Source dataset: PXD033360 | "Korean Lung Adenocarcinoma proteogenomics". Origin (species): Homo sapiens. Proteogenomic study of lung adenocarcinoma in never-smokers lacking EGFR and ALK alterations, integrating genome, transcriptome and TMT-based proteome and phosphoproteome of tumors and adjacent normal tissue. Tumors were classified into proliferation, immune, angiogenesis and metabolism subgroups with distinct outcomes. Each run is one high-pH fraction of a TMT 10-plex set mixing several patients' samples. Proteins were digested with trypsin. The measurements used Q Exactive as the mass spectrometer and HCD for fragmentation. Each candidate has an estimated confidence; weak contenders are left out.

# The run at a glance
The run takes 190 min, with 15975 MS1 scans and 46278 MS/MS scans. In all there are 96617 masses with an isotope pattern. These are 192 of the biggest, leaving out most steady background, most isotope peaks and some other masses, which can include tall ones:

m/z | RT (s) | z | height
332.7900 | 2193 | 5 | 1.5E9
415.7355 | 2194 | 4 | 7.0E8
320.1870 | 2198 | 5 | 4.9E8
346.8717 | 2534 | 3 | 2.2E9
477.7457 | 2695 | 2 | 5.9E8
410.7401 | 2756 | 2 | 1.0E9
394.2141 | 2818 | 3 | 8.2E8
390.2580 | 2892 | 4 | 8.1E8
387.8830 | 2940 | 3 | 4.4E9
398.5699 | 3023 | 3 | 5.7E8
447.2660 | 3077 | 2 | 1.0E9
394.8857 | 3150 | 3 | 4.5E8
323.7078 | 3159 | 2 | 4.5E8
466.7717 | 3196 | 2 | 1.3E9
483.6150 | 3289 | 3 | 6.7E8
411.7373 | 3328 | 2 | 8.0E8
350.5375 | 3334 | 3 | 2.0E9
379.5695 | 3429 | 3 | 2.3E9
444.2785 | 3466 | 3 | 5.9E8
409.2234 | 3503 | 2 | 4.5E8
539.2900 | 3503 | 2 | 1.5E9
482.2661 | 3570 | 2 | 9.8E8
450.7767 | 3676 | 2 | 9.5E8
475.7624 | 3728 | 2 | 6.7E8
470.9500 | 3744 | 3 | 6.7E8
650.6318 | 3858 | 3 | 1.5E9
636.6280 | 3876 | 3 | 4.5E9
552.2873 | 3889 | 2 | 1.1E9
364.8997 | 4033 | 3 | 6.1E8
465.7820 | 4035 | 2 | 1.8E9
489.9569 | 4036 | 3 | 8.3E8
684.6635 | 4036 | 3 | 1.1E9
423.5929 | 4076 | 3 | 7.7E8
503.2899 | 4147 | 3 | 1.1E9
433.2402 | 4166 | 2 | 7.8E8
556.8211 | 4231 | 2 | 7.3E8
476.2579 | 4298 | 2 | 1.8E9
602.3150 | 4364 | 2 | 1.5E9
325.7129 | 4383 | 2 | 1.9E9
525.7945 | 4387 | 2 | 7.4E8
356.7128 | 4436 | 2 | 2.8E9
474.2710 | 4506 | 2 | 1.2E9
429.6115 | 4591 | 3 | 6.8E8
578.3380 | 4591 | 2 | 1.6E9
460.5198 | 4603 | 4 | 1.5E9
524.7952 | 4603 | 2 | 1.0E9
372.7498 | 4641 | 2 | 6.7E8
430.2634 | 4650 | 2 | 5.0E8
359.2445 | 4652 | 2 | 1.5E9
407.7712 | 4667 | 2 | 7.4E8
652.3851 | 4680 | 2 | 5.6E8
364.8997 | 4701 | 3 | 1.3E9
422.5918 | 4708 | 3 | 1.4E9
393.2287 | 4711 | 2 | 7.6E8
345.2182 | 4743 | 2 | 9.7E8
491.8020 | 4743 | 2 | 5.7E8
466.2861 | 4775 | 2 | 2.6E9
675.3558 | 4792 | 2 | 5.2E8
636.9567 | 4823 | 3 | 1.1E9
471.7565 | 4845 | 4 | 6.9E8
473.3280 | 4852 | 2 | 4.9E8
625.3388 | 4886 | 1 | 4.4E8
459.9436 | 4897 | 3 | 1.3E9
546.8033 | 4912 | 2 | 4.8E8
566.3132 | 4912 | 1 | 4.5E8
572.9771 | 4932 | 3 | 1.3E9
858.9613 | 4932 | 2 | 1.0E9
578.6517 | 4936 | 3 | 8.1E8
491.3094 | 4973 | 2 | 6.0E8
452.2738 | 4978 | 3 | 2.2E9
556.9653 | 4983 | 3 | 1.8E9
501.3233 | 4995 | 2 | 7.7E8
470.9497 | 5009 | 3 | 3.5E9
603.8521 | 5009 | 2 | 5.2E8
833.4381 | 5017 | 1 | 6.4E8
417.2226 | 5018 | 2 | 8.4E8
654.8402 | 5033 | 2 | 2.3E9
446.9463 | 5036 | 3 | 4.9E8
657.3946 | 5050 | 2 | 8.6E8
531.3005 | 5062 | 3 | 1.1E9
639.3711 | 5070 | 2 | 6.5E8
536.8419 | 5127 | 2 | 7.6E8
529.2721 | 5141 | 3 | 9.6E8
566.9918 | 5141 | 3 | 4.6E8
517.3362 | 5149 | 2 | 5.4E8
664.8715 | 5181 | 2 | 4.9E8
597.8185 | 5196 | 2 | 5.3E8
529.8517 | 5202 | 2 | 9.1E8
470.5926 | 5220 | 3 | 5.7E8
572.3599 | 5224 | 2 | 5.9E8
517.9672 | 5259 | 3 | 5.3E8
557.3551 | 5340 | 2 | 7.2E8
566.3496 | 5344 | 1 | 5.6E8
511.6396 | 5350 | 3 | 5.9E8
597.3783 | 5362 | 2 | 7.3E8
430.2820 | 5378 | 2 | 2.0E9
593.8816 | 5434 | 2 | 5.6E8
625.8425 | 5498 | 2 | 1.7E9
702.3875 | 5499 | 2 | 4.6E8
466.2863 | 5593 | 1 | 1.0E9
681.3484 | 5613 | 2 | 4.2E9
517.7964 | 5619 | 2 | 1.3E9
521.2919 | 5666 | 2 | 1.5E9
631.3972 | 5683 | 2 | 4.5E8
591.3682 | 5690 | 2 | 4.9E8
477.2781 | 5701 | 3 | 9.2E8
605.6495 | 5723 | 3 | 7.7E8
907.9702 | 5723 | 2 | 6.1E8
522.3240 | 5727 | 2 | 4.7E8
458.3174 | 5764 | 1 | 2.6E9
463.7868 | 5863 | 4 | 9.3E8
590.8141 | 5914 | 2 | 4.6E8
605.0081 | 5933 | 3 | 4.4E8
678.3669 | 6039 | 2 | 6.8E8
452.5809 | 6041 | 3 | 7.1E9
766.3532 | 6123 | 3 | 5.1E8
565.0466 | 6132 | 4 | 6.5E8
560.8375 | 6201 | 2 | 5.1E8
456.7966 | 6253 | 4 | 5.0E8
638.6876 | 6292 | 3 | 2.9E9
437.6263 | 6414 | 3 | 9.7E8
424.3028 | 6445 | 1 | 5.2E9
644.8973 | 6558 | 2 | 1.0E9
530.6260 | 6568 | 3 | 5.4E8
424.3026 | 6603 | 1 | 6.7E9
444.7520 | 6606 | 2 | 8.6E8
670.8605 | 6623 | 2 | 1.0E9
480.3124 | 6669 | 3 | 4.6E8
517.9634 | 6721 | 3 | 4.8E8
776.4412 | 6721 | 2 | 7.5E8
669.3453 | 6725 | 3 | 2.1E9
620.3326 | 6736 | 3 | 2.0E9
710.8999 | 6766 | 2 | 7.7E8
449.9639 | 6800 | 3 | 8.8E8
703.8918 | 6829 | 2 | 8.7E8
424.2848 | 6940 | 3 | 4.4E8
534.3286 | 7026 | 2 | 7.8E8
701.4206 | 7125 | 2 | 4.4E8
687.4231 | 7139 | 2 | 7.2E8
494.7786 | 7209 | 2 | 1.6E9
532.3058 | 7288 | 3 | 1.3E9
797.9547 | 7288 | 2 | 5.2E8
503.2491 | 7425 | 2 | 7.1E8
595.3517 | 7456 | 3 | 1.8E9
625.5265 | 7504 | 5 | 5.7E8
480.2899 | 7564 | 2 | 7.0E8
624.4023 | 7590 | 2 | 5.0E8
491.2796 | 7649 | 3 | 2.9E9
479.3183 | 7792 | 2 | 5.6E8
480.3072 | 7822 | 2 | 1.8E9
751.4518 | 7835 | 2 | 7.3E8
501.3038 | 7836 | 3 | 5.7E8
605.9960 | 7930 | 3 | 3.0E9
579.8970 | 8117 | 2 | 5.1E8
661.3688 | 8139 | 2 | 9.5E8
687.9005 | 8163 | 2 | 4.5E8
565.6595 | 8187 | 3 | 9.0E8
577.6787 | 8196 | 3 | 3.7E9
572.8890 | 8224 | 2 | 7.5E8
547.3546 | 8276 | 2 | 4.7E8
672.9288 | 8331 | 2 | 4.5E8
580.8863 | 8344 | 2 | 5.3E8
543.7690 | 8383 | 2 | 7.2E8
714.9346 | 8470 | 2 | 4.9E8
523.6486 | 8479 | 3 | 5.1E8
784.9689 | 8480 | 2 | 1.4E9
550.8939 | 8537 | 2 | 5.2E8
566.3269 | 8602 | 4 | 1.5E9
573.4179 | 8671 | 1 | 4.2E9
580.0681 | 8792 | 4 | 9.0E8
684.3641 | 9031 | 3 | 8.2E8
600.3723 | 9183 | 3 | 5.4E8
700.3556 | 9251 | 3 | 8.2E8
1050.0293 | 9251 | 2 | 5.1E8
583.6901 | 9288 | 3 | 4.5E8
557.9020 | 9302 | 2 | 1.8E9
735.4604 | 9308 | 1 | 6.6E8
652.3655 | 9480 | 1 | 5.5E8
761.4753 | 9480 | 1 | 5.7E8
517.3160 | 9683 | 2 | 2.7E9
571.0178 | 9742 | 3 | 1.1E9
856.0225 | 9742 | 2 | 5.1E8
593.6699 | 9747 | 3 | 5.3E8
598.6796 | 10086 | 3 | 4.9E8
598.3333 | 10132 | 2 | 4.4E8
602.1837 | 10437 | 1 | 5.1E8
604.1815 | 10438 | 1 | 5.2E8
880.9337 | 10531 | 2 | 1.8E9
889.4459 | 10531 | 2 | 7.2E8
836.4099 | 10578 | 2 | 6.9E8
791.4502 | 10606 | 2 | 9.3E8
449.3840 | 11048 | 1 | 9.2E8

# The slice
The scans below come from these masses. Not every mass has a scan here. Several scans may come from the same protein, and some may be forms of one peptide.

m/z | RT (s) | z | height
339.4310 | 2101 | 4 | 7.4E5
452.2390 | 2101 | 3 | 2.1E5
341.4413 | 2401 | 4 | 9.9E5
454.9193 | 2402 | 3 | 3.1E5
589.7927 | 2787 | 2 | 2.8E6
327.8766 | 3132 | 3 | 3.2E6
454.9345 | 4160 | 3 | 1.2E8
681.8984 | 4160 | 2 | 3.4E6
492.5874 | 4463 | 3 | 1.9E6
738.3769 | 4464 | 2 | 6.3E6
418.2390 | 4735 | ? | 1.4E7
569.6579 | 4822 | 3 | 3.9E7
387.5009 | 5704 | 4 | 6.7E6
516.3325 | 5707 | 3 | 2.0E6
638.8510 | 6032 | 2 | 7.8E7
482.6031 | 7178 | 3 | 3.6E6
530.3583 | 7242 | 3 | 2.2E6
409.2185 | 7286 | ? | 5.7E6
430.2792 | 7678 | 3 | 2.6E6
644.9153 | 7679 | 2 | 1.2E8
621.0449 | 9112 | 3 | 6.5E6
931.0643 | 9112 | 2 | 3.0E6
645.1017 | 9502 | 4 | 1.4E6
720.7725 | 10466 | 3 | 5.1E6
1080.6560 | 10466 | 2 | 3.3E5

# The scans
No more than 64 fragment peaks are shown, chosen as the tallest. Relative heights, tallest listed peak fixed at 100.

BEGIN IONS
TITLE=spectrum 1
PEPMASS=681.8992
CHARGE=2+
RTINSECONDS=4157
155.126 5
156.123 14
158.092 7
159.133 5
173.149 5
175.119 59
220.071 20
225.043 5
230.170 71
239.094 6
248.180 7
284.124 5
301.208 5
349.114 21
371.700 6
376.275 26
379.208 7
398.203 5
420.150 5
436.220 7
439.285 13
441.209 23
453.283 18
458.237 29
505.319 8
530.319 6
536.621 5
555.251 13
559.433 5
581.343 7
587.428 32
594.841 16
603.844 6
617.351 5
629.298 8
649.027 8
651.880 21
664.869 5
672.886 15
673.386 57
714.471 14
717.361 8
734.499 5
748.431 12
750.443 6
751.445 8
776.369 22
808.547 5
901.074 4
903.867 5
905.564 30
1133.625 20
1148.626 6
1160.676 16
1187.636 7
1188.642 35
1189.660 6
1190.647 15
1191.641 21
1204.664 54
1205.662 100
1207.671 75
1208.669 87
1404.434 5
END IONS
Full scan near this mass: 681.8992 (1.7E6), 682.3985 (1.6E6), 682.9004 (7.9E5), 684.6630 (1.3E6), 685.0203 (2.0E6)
Best match: [TMT6plex]-K[TMT6plex]FGNPGER
Confidence: 0.95
Source protein: Probable ATP-dependent RNA helicase DDX17 (DDX17, Q92841)
Labelled peaks:
- y1, 175.119
- y4, 458.237
- y6, 629.298
- y7, 776.369
- b1, 587.428
- b2, 734.499
- b4, 905.564
- b4(2+), 453.283
- b6(2+), 530.319
- b7(2+), 594.841
- y1-17, 158.092
- y4-17, 441.209
- y5-17, 555.251
- a1, 559.433
- prec-18(2+), 672.886
- prec-17(2+), 673.386
- internal PGE, 284.124
- intact tag, 230.170

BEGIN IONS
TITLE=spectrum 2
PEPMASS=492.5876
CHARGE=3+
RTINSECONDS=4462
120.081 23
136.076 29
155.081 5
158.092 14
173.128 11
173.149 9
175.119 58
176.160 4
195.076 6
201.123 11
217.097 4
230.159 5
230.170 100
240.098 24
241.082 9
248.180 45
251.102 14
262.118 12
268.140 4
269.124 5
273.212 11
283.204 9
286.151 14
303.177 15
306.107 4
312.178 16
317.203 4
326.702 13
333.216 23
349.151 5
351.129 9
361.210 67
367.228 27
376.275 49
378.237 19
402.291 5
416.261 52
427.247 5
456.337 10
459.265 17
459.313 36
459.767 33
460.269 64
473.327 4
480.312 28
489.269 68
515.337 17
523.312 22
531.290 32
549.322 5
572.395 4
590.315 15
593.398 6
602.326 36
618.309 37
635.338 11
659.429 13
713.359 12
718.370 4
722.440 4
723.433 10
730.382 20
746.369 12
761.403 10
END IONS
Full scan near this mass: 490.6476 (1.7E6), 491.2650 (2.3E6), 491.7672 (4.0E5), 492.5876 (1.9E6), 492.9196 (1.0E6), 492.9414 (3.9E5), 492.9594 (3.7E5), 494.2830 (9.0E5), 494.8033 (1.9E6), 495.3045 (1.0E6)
Best match: [TMT6plex]-MQEQQADLQR
Confidence: 0.99
Source protein: Dynactin subunit 1 (DCTN1, Q14203)
Labelled peaks:
- y1, 175.119
- y2, 303.177
- y3, 416.261
- y4, 531.290
- y5, 602.326
- y6, 730.382
- b1, 361.210
- b2, 489.269
- b3, 618.309
- b4, 746.369
- y1-17, 158.092
- y2-17, 286.151
- y6-17, 713.359
- a1, 333.216
- a3, 590.315
- a4, 718.370
- intact tag, 230.170

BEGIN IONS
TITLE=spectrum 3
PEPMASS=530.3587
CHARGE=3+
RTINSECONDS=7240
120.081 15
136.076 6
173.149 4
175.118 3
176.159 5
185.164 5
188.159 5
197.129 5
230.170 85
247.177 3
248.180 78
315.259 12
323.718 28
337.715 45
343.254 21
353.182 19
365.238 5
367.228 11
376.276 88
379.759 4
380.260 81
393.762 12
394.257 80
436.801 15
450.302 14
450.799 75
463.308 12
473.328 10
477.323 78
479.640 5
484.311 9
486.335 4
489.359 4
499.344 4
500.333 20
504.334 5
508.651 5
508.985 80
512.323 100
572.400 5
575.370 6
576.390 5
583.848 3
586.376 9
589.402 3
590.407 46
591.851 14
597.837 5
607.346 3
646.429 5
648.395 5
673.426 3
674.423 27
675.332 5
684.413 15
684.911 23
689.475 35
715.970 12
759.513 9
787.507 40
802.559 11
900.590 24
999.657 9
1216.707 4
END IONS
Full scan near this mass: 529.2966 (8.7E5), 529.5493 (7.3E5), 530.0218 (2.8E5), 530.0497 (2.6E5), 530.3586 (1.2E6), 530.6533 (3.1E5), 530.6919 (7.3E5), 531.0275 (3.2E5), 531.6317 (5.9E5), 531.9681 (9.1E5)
Best match: [TMT6plex]-ELAK[TMT6plex]VTIK[TMT6plex]
Confidence: 0.55
Alternatives: another sequence or form - 0.45
Source protein: Huntingtin-interacting protein K (HYPK, Q9NX55), if the peptide is right
Labelled peaks:
- y1, 376.276
- y2, 489.359
- y3, 590.407
- y4, 689.475
- b4, 900.590
- b4(2+), 450.799
- b5, 999.657
- b5(2+), 500.333
- y3-18, 572.400
- intact tag, 230.170

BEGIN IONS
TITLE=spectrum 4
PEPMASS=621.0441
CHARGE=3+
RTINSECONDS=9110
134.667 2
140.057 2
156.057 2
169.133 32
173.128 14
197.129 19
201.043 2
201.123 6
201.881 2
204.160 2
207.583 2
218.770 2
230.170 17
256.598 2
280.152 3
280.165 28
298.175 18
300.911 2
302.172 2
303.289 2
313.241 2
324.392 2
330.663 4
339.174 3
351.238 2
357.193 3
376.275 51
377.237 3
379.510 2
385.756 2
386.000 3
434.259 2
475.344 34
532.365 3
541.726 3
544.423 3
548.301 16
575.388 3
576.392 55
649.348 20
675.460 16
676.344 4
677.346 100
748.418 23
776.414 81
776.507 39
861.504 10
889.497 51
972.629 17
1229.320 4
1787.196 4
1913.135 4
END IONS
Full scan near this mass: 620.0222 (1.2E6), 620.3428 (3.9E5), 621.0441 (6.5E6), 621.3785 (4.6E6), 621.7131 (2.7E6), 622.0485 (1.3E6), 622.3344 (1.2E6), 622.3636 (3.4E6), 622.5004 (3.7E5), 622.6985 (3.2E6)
Best match: [TMT6plex]-FGNEVIPVTVTVK[TMT6plex]
Confidence: 0.99
Source protein: Acetyl-CoA acetyltransferase, mitochondrial (ACAT1, P24752)
Labelled peaks:
- y1, 376.275
- y2, 475.344
- y3, 576.392
- y4, 675.460
- y5, 776.507
- y7, 972.629
- b1, 377.237
- b2, 434.259
- b3, 548.301
- b4, 677.346
- b5, 776.414
- b6, 889.497
- a4, 649.348
- a5, 748.418
- a6, 861.504
- internal PV-28, 169.133
- internal VT-28, 173.128
- internal PV, 197.129
- internal VT, 201.123
- internal PVT-18, 280.165
- internal PVT, 298.175
- internal TVT, 302.172
- intact tag, 230.170

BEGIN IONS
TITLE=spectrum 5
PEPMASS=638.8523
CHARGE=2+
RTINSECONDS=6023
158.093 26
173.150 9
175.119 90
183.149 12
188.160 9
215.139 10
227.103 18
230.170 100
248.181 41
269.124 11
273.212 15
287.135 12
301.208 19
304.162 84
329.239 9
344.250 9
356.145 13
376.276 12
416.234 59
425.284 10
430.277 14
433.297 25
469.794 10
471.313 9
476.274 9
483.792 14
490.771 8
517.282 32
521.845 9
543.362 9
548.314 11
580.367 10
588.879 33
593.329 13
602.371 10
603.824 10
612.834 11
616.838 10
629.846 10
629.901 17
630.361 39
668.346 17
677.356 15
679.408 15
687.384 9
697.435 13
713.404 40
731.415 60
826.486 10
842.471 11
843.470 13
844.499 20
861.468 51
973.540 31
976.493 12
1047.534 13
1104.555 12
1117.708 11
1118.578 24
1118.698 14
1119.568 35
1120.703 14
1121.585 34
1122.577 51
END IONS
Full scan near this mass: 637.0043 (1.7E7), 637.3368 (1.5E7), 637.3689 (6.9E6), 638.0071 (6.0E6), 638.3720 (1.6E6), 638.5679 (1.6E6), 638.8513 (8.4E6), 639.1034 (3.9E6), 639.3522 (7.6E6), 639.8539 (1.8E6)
Best match: [TMT6plex]-ADTLTLEER
Confidence: 0.99
Source protein: Septin-9 (SEPTIN9, Q9UHD8)
Labelled peaks:
- y1, 175.119
- y2, 304.162
- y7, 861.468
- y8, 976.493
- b1, 301.208
- b2, 416.234
- b3, 517.282
- b4, 630.361
- b5, 731.415
- b6, 844.499
- b7, 973.540
- y1-17, 158.093
- y2-17, 287.135
- b5-18, 713.404
- b6-18, 826.486
- a1, 273.212
- a4, 602.371
- prec-18(2+), 629.846
- internal TL, 215.139
- intact tag, 230.170

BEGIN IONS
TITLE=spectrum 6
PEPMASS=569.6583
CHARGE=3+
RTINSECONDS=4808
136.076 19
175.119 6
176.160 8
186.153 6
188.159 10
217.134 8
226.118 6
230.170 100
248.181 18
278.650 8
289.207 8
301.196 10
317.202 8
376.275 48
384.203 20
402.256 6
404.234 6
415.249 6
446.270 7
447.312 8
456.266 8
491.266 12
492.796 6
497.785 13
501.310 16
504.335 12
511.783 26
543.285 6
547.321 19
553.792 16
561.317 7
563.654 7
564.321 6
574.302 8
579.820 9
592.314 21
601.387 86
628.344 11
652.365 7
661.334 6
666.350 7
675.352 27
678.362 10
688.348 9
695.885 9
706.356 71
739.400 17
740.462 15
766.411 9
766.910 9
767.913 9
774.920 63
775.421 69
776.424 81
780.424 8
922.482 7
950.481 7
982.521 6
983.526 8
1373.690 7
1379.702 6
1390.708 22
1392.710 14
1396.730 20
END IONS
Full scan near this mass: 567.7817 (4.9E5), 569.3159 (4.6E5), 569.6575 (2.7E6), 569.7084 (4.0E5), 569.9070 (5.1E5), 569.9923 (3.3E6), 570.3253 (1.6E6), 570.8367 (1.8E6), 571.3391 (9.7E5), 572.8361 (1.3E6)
Best match: [TMT6plex]-SSSTNPFRPQK[TMT6plex]
Confidence: 0.99
Source protein: Guanine nucleotide-binding protein G(I)/G(S)/G(O) subunit gamma-5 (GNG5, P63218) (or a close relative)
Labelled peaks:
- y1, 376.275
- y2, 504.335
- y3, 601.387
- y3(2+), 301.196
- y6(2+), 501.310
- y9(2+), 652.365
- y10(2+), 695.885
- b1, 317.202
- b2, 404.234
- b3, 491.266
- b4, 592.314
- b5, 706.356
- b7, 950.481
- b8(2+), 553.792
- b10(2+), 666.350
- y4-17, 740.462
- y6-17(2+), 492.796
- b4-18, 574.302
- b5-18, 688.348
- a1, 289.207
- a4, 564.321
- a5, 678.362
- a7, 922.482
- prec-18(3+), 563.654
- intact tag, 230.170

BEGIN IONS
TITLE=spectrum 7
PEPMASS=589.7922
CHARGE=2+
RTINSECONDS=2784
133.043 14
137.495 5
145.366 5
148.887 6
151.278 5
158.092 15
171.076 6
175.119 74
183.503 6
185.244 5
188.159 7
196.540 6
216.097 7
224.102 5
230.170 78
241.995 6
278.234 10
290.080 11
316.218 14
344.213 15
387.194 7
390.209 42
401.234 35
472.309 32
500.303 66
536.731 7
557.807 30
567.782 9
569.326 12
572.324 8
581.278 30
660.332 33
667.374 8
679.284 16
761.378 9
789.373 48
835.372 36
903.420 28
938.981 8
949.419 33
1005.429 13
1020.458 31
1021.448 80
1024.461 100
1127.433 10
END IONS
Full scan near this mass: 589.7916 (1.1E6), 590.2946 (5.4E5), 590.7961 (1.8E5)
Best match: [TMT6plex]-NGVC[Carbamidomethyl]ENTR
Confidence: 0.99
Source protein: Latent-transforming growth factor beta-binding protein 3 (LTBP3, Q9NS15)
Labelled peaks:
- y1, 175.119
- y3, 390.209
- y5, 679.284
- y7, 835.372
- b1, 344.213
- b2, 401.234
- b3, 500.303
- b4, 660.332
- b5, 789.373
- b6, 903.420
- y1-17, 158.092
- a1, 316.218
- a3, 472.309
- a5, 761.378
- prec-17(2+), 581.278
- internal NT, 216.097
- internal C[Carbamidomethyl]E, 290.080
- immonium C(cam), 133.043
- intact tag, 230.170

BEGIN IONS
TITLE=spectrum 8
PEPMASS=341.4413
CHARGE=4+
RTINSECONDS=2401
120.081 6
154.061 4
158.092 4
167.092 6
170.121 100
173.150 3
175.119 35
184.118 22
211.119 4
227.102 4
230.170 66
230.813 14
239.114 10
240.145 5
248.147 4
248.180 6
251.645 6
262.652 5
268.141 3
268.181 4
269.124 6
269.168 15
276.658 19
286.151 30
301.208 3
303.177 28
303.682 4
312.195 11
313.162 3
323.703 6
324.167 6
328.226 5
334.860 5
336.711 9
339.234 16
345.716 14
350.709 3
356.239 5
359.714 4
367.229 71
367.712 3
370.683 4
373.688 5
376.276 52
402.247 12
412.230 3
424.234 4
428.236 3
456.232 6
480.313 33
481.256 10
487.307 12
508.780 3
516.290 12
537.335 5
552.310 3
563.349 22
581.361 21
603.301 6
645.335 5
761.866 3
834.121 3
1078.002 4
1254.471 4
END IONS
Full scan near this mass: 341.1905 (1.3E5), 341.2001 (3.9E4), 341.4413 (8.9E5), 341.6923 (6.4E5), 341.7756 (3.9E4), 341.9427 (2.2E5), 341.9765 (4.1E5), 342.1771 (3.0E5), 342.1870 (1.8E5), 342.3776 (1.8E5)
Best match: [TMT6plex]-HLTHENVQR
Confidence: 0.99
Source protein: Splicing factor 3A subunit 3 (SF3A3, Q12874)
Labelled peaks:
- y1, 175.119
- y2, 303.177
- y3, 402.247
- y4, 516.290
- y5, 645.335
- b1, 367.229
- b1(2+), 184.118
- b2, 480.313
- b3, 581.361
- b4(2+), 359.714
- b4(3+), 240.145
- b5(2+), 424.234
- b6(2+), 481.256
- y1-17, 158.092
- y2-17, 286.151
- b3-18, 563.349
- b4-18(2+), 350.709
- a1, 339.234
- internal TH-28, 211.119
- internal TH, 239.114
- intact tag, 230.170

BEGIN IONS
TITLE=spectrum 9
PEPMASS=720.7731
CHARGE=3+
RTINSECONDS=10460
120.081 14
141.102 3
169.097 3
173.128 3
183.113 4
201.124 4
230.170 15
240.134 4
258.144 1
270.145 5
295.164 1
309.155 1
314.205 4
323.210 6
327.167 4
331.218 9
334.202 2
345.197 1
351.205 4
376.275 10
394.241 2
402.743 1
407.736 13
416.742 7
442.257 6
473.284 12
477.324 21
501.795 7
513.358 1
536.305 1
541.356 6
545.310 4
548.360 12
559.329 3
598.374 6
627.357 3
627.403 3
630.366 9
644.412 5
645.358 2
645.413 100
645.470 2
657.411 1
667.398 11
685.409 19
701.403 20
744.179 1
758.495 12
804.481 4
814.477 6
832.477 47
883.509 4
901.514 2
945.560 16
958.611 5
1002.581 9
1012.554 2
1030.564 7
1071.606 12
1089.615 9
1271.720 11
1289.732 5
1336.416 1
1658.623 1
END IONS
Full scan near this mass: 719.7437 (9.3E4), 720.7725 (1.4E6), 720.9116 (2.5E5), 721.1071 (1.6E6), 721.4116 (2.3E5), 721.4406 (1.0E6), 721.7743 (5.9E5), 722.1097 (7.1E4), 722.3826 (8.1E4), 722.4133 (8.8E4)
Best match: [TMT6plex]-TPIGSFLGSLSLLPATK[TMT6plex]
Confidence: 0.99
Source protein: Acetyl-CoA acetyltransferase, mitochondrial (ACAT1, P24752)
Labelled peaks:
- y1, 376.275
- y2, 477.324
- y3, 548.360
- y4, 645.413
- y4(2+), 323.210
- y5, 758.495
- y7, 958.611
- b1, 331.218
- b3, 541.356
- b4, 598.374
- b5, 685.409
- b6, 832.477
- b7, 945.560
- b8, 1002.581
- b9, 1089.615
- b11, 1289.732
- y4-18, 627.403
- y4-18(2+), 314.205
- b5-18, 667.398
- b9-18, 1071.606
- b11-18, 1271.720
- a3, 513.358
- a5, 657.411
- a6, 804.481
- internal PA-28, 141.102
- internal PA, 169.097
- internal SL-28, 173.128
- internal SL-18, 183.113
- internal SL, 201.124
- internal IGS-18, 240.134
- internal IGS, 258.144
- internal PAT, 270.145
- immonium F, 120.081
- intact tag, 230.170

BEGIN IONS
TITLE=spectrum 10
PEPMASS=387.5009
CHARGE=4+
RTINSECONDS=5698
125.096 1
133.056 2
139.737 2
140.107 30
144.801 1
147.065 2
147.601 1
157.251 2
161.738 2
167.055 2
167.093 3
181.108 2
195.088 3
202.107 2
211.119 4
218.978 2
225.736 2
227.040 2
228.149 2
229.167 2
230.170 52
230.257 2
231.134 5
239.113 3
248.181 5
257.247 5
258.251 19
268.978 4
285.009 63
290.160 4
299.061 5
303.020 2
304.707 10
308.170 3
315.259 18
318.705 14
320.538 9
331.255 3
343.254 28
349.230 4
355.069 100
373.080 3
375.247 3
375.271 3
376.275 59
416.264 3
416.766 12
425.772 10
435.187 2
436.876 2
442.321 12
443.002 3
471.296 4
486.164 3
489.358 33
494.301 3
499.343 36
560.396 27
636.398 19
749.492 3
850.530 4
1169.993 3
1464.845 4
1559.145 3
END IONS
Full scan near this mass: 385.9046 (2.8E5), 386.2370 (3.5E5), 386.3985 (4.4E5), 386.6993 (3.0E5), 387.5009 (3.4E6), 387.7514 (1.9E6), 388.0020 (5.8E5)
Best match: [TMT6plex]-IVGHLTHALK[TMT6plex]
Confidence: 0.99
Source protein: Acetyl-CoA acetyltransferase, mitochondrial (ACAT1, P24752)
Labelled peaks:
- y1, 376.275
- y2, 489.358
- y3, 560.396
- y4(2+), 349.230
- b1, 343.254
- b2, 442.321
- b3, 499.343
- b4, 636.398
- b4(2+), 318.705
- b5, 749.492
- b5(2+), 375.247
- b6, 850.530
- b6(2+), 425.772
- b7(2+), 494.301
- b6-18(2+), 416.766
- a1, 315.259
- internal GH-28, 167.093
- internal GH, 195.088
- internal TH-28, 211.119
- internal TH, 239.113
- internal GHL, 308.170
- intact tag, 230.170

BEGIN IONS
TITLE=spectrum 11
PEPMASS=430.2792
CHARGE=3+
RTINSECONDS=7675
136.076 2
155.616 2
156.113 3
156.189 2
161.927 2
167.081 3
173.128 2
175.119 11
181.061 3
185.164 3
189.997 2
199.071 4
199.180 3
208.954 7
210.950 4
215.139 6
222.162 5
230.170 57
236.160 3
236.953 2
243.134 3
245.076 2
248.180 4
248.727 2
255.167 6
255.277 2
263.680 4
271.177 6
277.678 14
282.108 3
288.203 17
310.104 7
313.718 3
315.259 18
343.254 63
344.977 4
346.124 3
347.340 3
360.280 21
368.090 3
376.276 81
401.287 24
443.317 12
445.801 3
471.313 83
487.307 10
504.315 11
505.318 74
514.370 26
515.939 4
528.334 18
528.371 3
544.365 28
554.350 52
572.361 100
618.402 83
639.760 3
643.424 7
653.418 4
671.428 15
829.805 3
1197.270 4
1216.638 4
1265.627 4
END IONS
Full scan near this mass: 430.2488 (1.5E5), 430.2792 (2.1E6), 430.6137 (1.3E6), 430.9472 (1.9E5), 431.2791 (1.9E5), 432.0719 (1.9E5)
Best match: [TMT6plex]-LQTVLEK[TMT6plex]
Confidence: 0.98
Source protein: Alpha-parvin (PARVA, Q9NVD7)
Labelled peaks:
- y1, 376.276
- y2, 505.318
- y3, 618.402
- b1, 343.254
- b2, 471.313
- b3, 572.361
- b4, 671.428
- y2-18, 487.307
- b3-18, 554.350
- b4-18, 653.418
- a1, 315.259
- a2, 443.317
- a3, 544.365
- internal LE-28, 215.139
- internal LE, 243.134
- intact tag, 230.170

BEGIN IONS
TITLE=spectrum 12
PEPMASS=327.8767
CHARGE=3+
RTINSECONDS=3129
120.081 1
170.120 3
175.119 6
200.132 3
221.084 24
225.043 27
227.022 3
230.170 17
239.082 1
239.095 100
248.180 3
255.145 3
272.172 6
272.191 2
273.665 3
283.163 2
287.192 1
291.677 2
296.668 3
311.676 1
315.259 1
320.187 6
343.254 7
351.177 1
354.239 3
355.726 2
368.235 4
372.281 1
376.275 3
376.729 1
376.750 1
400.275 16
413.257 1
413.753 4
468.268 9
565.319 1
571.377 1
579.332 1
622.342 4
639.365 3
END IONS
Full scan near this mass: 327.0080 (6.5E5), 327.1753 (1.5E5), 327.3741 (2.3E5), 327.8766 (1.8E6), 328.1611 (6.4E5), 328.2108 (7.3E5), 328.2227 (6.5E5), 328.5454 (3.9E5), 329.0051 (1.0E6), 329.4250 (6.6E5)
Best match: [TMT6plex]-LGPGRPR
Confidence: 0.95
Source protein: Solute carrier family 2, facilitated glucose transporter member 10 (SLC2A10, O95528) (or a close relative)
Labelled peaks:
- y1, 175.119
- y2, 272.172
- y5(2+), 291.677
- y6, 639.365
- y6(2+), 320.187
- b1, 343.254
- b2, 400.275
- b5(2+), 355.726
- y2-17, 255.145
- y4-17, 468.268
- y5-17, 565.319
- y5-17(2+), 283.163
- y6-17, 622.342
- y6-17(2+), 311.676
- a1, 315.259
- a2, 372.281
- intact tag, 230.170

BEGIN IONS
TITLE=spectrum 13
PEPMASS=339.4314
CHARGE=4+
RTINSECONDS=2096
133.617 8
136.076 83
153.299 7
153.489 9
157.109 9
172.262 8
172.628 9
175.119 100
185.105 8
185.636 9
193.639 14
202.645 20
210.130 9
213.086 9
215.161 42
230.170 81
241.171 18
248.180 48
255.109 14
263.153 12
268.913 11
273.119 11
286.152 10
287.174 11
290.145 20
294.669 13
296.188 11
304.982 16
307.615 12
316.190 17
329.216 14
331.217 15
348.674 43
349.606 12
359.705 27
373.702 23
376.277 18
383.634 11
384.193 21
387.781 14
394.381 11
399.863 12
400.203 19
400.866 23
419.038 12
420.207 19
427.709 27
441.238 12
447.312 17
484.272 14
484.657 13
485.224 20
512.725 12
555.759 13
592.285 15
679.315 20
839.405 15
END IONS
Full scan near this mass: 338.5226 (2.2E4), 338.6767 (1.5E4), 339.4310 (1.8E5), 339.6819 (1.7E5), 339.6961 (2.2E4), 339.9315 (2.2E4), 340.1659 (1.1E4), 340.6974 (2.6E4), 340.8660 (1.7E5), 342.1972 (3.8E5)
Best match: [TMT6plex]-RDSASYRDR
Confidence: 0.99
Source protein: Probable ATP-dependent RNA helicase DDX17 (DDX17, Q92841)
Labelled peaks:
- y1, 175.119
- y2, 290.145
- y5(2+), 348.674
- y6(2+), 384.193
- y7(2+), 427.709
- y8(2+), 485.224
- b1(2+), 193.639
- b3(2+), 294.669
- b5(2+), 373.702
- y1-18, 157.109
- y2-17, 273.119
- y4-17, 592.285
- y5-17, 679.315
- b2-17, 484.272
- b3-17(2+), 286.152
- immonium Y, 136.076
- intact tag, 230.170

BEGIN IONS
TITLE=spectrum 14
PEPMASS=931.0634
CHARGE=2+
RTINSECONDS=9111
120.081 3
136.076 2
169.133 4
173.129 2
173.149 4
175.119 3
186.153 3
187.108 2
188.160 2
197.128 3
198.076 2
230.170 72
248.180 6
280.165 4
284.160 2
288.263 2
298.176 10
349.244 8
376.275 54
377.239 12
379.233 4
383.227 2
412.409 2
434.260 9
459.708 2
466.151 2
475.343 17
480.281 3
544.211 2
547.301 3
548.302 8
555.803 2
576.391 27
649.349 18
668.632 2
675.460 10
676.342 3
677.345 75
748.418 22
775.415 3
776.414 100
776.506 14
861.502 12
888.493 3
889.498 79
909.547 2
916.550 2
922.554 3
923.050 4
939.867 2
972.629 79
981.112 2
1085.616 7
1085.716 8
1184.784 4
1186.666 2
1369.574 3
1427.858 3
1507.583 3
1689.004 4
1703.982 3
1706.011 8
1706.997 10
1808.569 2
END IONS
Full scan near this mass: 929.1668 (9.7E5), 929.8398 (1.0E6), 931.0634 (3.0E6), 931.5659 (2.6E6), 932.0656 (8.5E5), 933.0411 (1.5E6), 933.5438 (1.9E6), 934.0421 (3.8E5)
The same neutral mass as scan 4, in a different charge state and at about the same time. The peaks in common include scan 4's b5, b6, y1, y2, y3, y4, y5 and y7.
Best match: [TMT6plex]-FGNEVIPVTVTVK[TMT6plex]
Confidence: 0.99
Source protein: Acetyl-CoA acetyltransferase, mitochondrial (ACAT1, P24752)
Labelled peaks:
- y1, 376.275
- y2, 475.343
- y3, 576.391
- y4, 675.460
- y5, 776.506
- y7, 972.629
- y8, 1085.716
- y9, 1184.784
- y11, 1427.858
- b1, 377.239
- b2, 434.260
- b3, 548.302
- b4, 677.345
- b5, 776.414
- b6, 889.498
- b8, 1085.616
- b9, 1186.666
- a1, 349.244
- a4, 649.349
- a5, 748.418
- a6, 861.502
- prec-17(2+), 922.554
- internal PV-28, 169.133
- internal PV, 197.128
- internal PVT-18, 280.165
- internal PVT, 298.176
- immonium F, 120.081
- intact tag, 230.170
- prec-17(2+) isotope, 923.050

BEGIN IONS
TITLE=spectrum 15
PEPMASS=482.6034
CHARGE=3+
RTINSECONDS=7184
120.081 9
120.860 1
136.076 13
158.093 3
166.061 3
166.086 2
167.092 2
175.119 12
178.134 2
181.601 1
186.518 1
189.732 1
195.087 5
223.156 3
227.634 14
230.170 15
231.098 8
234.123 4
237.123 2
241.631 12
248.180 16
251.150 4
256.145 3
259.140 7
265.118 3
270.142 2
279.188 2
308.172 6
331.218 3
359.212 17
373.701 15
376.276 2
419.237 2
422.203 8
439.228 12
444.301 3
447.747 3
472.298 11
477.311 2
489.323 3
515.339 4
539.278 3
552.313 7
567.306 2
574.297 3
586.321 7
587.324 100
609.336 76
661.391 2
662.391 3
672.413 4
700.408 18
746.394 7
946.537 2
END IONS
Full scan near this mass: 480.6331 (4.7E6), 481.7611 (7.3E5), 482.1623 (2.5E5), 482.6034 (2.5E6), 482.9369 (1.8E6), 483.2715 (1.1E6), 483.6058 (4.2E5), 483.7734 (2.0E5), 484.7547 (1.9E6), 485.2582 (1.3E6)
Best match: [TMT6plex]-ELDLHGLYTR
Confidence: 0.99
Source protein: AT-rich interactive domain-containing protein 2 (ARID2, Q68CP9)
Labelled peaks:
- y1, 175.119
- y3, 439.228
- y4, 552.313
- y5, 609.336
- y6, 746.394
- y6(2+), 373.701
- b1, 359.212
- b2, 472.298
- b3, 587.324
- b4, 700.408
- b5(2+), 419.237
- b6(2+), 447.747
- y1-17, 158.093
- y2-17, 259.140
- y3-17, 422.203
- a1, 331.218
- a2, 444.301
- a4, 672.413
- internal HG-28, 167.092
- internal HG, 195.087
- internal LH-28, 223.156
- internal YT-28, 237.123
- internal LH, 251.150
- internal YT, 265.118
- internal LHG, 308.172
- immonium Y, 136.076
- intact tag, 230.170

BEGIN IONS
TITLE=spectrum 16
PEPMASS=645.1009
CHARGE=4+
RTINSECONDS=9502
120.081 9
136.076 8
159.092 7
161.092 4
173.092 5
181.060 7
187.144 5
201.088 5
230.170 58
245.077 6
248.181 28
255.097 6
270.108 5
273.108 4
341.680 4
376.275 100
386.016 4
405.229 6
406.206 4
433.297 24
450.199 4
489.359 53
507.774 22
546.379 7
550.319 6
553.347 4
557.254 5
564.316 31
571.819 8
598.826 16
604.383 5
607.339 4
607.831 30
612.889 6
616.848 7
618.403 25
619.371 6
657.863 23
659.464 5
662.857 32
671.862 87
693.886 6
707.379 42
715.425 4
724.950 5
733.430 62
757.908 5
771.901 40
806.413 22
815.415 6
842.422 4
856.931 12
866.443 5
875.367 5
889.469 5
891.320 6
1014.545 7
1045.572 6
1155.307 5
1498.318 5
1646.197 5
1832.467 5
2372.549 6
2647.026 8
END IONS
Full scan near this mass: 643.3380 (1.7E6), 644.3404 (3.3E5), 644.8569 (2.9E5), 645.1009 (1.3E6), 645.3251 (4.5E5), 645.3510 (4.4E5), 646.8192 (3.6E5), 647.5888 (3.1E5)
Best match: [TMT6plex]-ERLQEELSQAESTIDELK[TMT6plex] picked at isotope +1
Confidence: 0.99
Source protein: Dynactin subunit 1 (DCTN1, Q14203)
Labelled peaks:
- y1, 376.275
- y2, 489.359
- y3, 618.403
- y4, 733.430
- b6, 1014.545
- b6(2+), 507.774
- b7(2+), 564.316
- b8(2+), 607.831
- b9(2+), 671.862
- b10(2+), 707.379
- b11(2+), 771.901
- b12(2+), 815.415
- y4-18, 715.425
- b8-18(2+), 598.826
- b9-18(2+), 662.857
- b12-18(2+), 806.413
- b13-18(2+), 856.931
- internal AE-28, 173.092
- internal AE, 201.088
- internal DE, 245.077
- intact tag, 230.170

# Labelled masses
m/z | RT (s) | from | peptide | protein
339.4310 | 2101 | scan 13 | [TMT6plex]-RDSASYRDR | DDX17
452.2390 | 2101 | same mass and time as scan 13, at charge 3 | [TMT6plex]-RDSASYRDR | DDX17
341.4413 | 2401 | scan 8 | [TMT6plex]-HLTHENVQR | SF3A3
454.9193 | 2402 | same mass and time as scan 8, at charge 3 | [TMT6plex]-HLTHENVQR | SF3A3
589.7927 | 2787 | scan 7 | [TMT6plex]-NGVC[Carbamidomethyl]ENTR | LTBP3
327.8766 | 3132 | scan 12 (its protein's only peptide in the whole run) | [TMT6plex]-LGPGRPR | SLC2A10 (or a close relative) (rests on one peptide)
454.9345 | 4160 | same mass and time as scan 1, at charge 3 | [TMT6plex]-K[TMT6plex]FGNPGER | DDX17
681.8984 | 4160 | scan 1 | [TMT6plex]-K[TMT6plex]FGNPGER | DDX17
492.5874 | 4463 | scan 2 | [TMT6plex]-MQEQQADLQR | DCTN1
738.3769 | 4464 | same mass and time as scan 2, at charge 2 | [TMT6plex]-MQEQQADLQR | DCTN1
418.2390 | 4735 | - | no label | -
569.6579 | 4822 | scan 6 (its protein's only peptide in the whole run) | [TMT6plex]-SSSTNPFRPQK[TMT6plex] | GNG5 (or a close relative) (rests on one peptide)
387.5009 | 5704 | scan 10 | [TMT6plex]-IVGHLTHALK[TMT6plex] | ACAT1
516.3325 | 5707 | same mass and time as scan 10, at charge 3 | [TMT6plex]-IVGHLTHALK[TMT6plex] | ACAT1
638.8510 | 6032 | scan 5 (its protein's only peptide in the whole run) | [TMT6plex]-ADTLTLEER | SEPTIN9 (rests on one peptide)
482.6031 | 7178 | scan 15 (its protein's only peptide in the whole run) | [TMT6plex]-ELDLHGLYTR | ARID2 (rests on one peptide)
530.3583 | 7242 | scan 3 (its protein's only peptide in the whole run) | [TMT6plex]-ELAK[TMT6plex]VTIK[TMT6plex] (uncertain) | HYPK, if the peptide is right (rests on one peptide)
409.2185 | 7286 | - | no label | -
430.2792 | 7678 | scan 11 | [TMT6plex]-LQTVLEK[TMT6plex] | PARVA
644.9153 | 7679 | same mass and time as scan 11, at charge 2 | [TMT6plex]-LQTVLEK[TMT6plex] | PARVA
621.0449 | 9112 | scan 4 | [TMT6plex]-FGNEVIPVTVTVK[TMT6plex] | ACAT1
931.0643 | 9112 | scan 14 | [TMT6plex]-FGNEVIPVTVTVK[TMT6plex] | ACAT1
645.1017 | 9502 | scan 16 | [TMT6plex]-ERLQEELSQAESTIDELK[TMT6plex] picked at isotope +1 | DCTN1
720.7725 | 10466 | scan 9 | [TMT6plex]-TPIGSFLGSLSLLPATK[TMT6plex] | ACAT1
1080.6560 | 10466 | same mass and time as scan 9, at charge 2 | [TMT6plex]-TPIGSFLGSLSLLPATK[TMT6plex] | ACAT1

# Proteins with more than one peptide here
- Scans 1 and 13: 2 peptides of Probable ATP-dependent RNA helicase DDX17 (DDX17, Q92841). These scans cover residues 109-116 and 597-605 of its 729 residues.
- Scans 2 and 16: 2 peptides of Dynactin subunit 1 (DCTN1, Q14203). These scans cover residues 265-274 and 410-427 of its 1278 residues.
- Scans 4, 9, 10 and 14: 3 peptides of Acetyl-CoA acetyltransferase, mitochondrial (ACAT1, P24752). These scans cover residues 50-66, 231-243 and 394-403 of its 427 residues.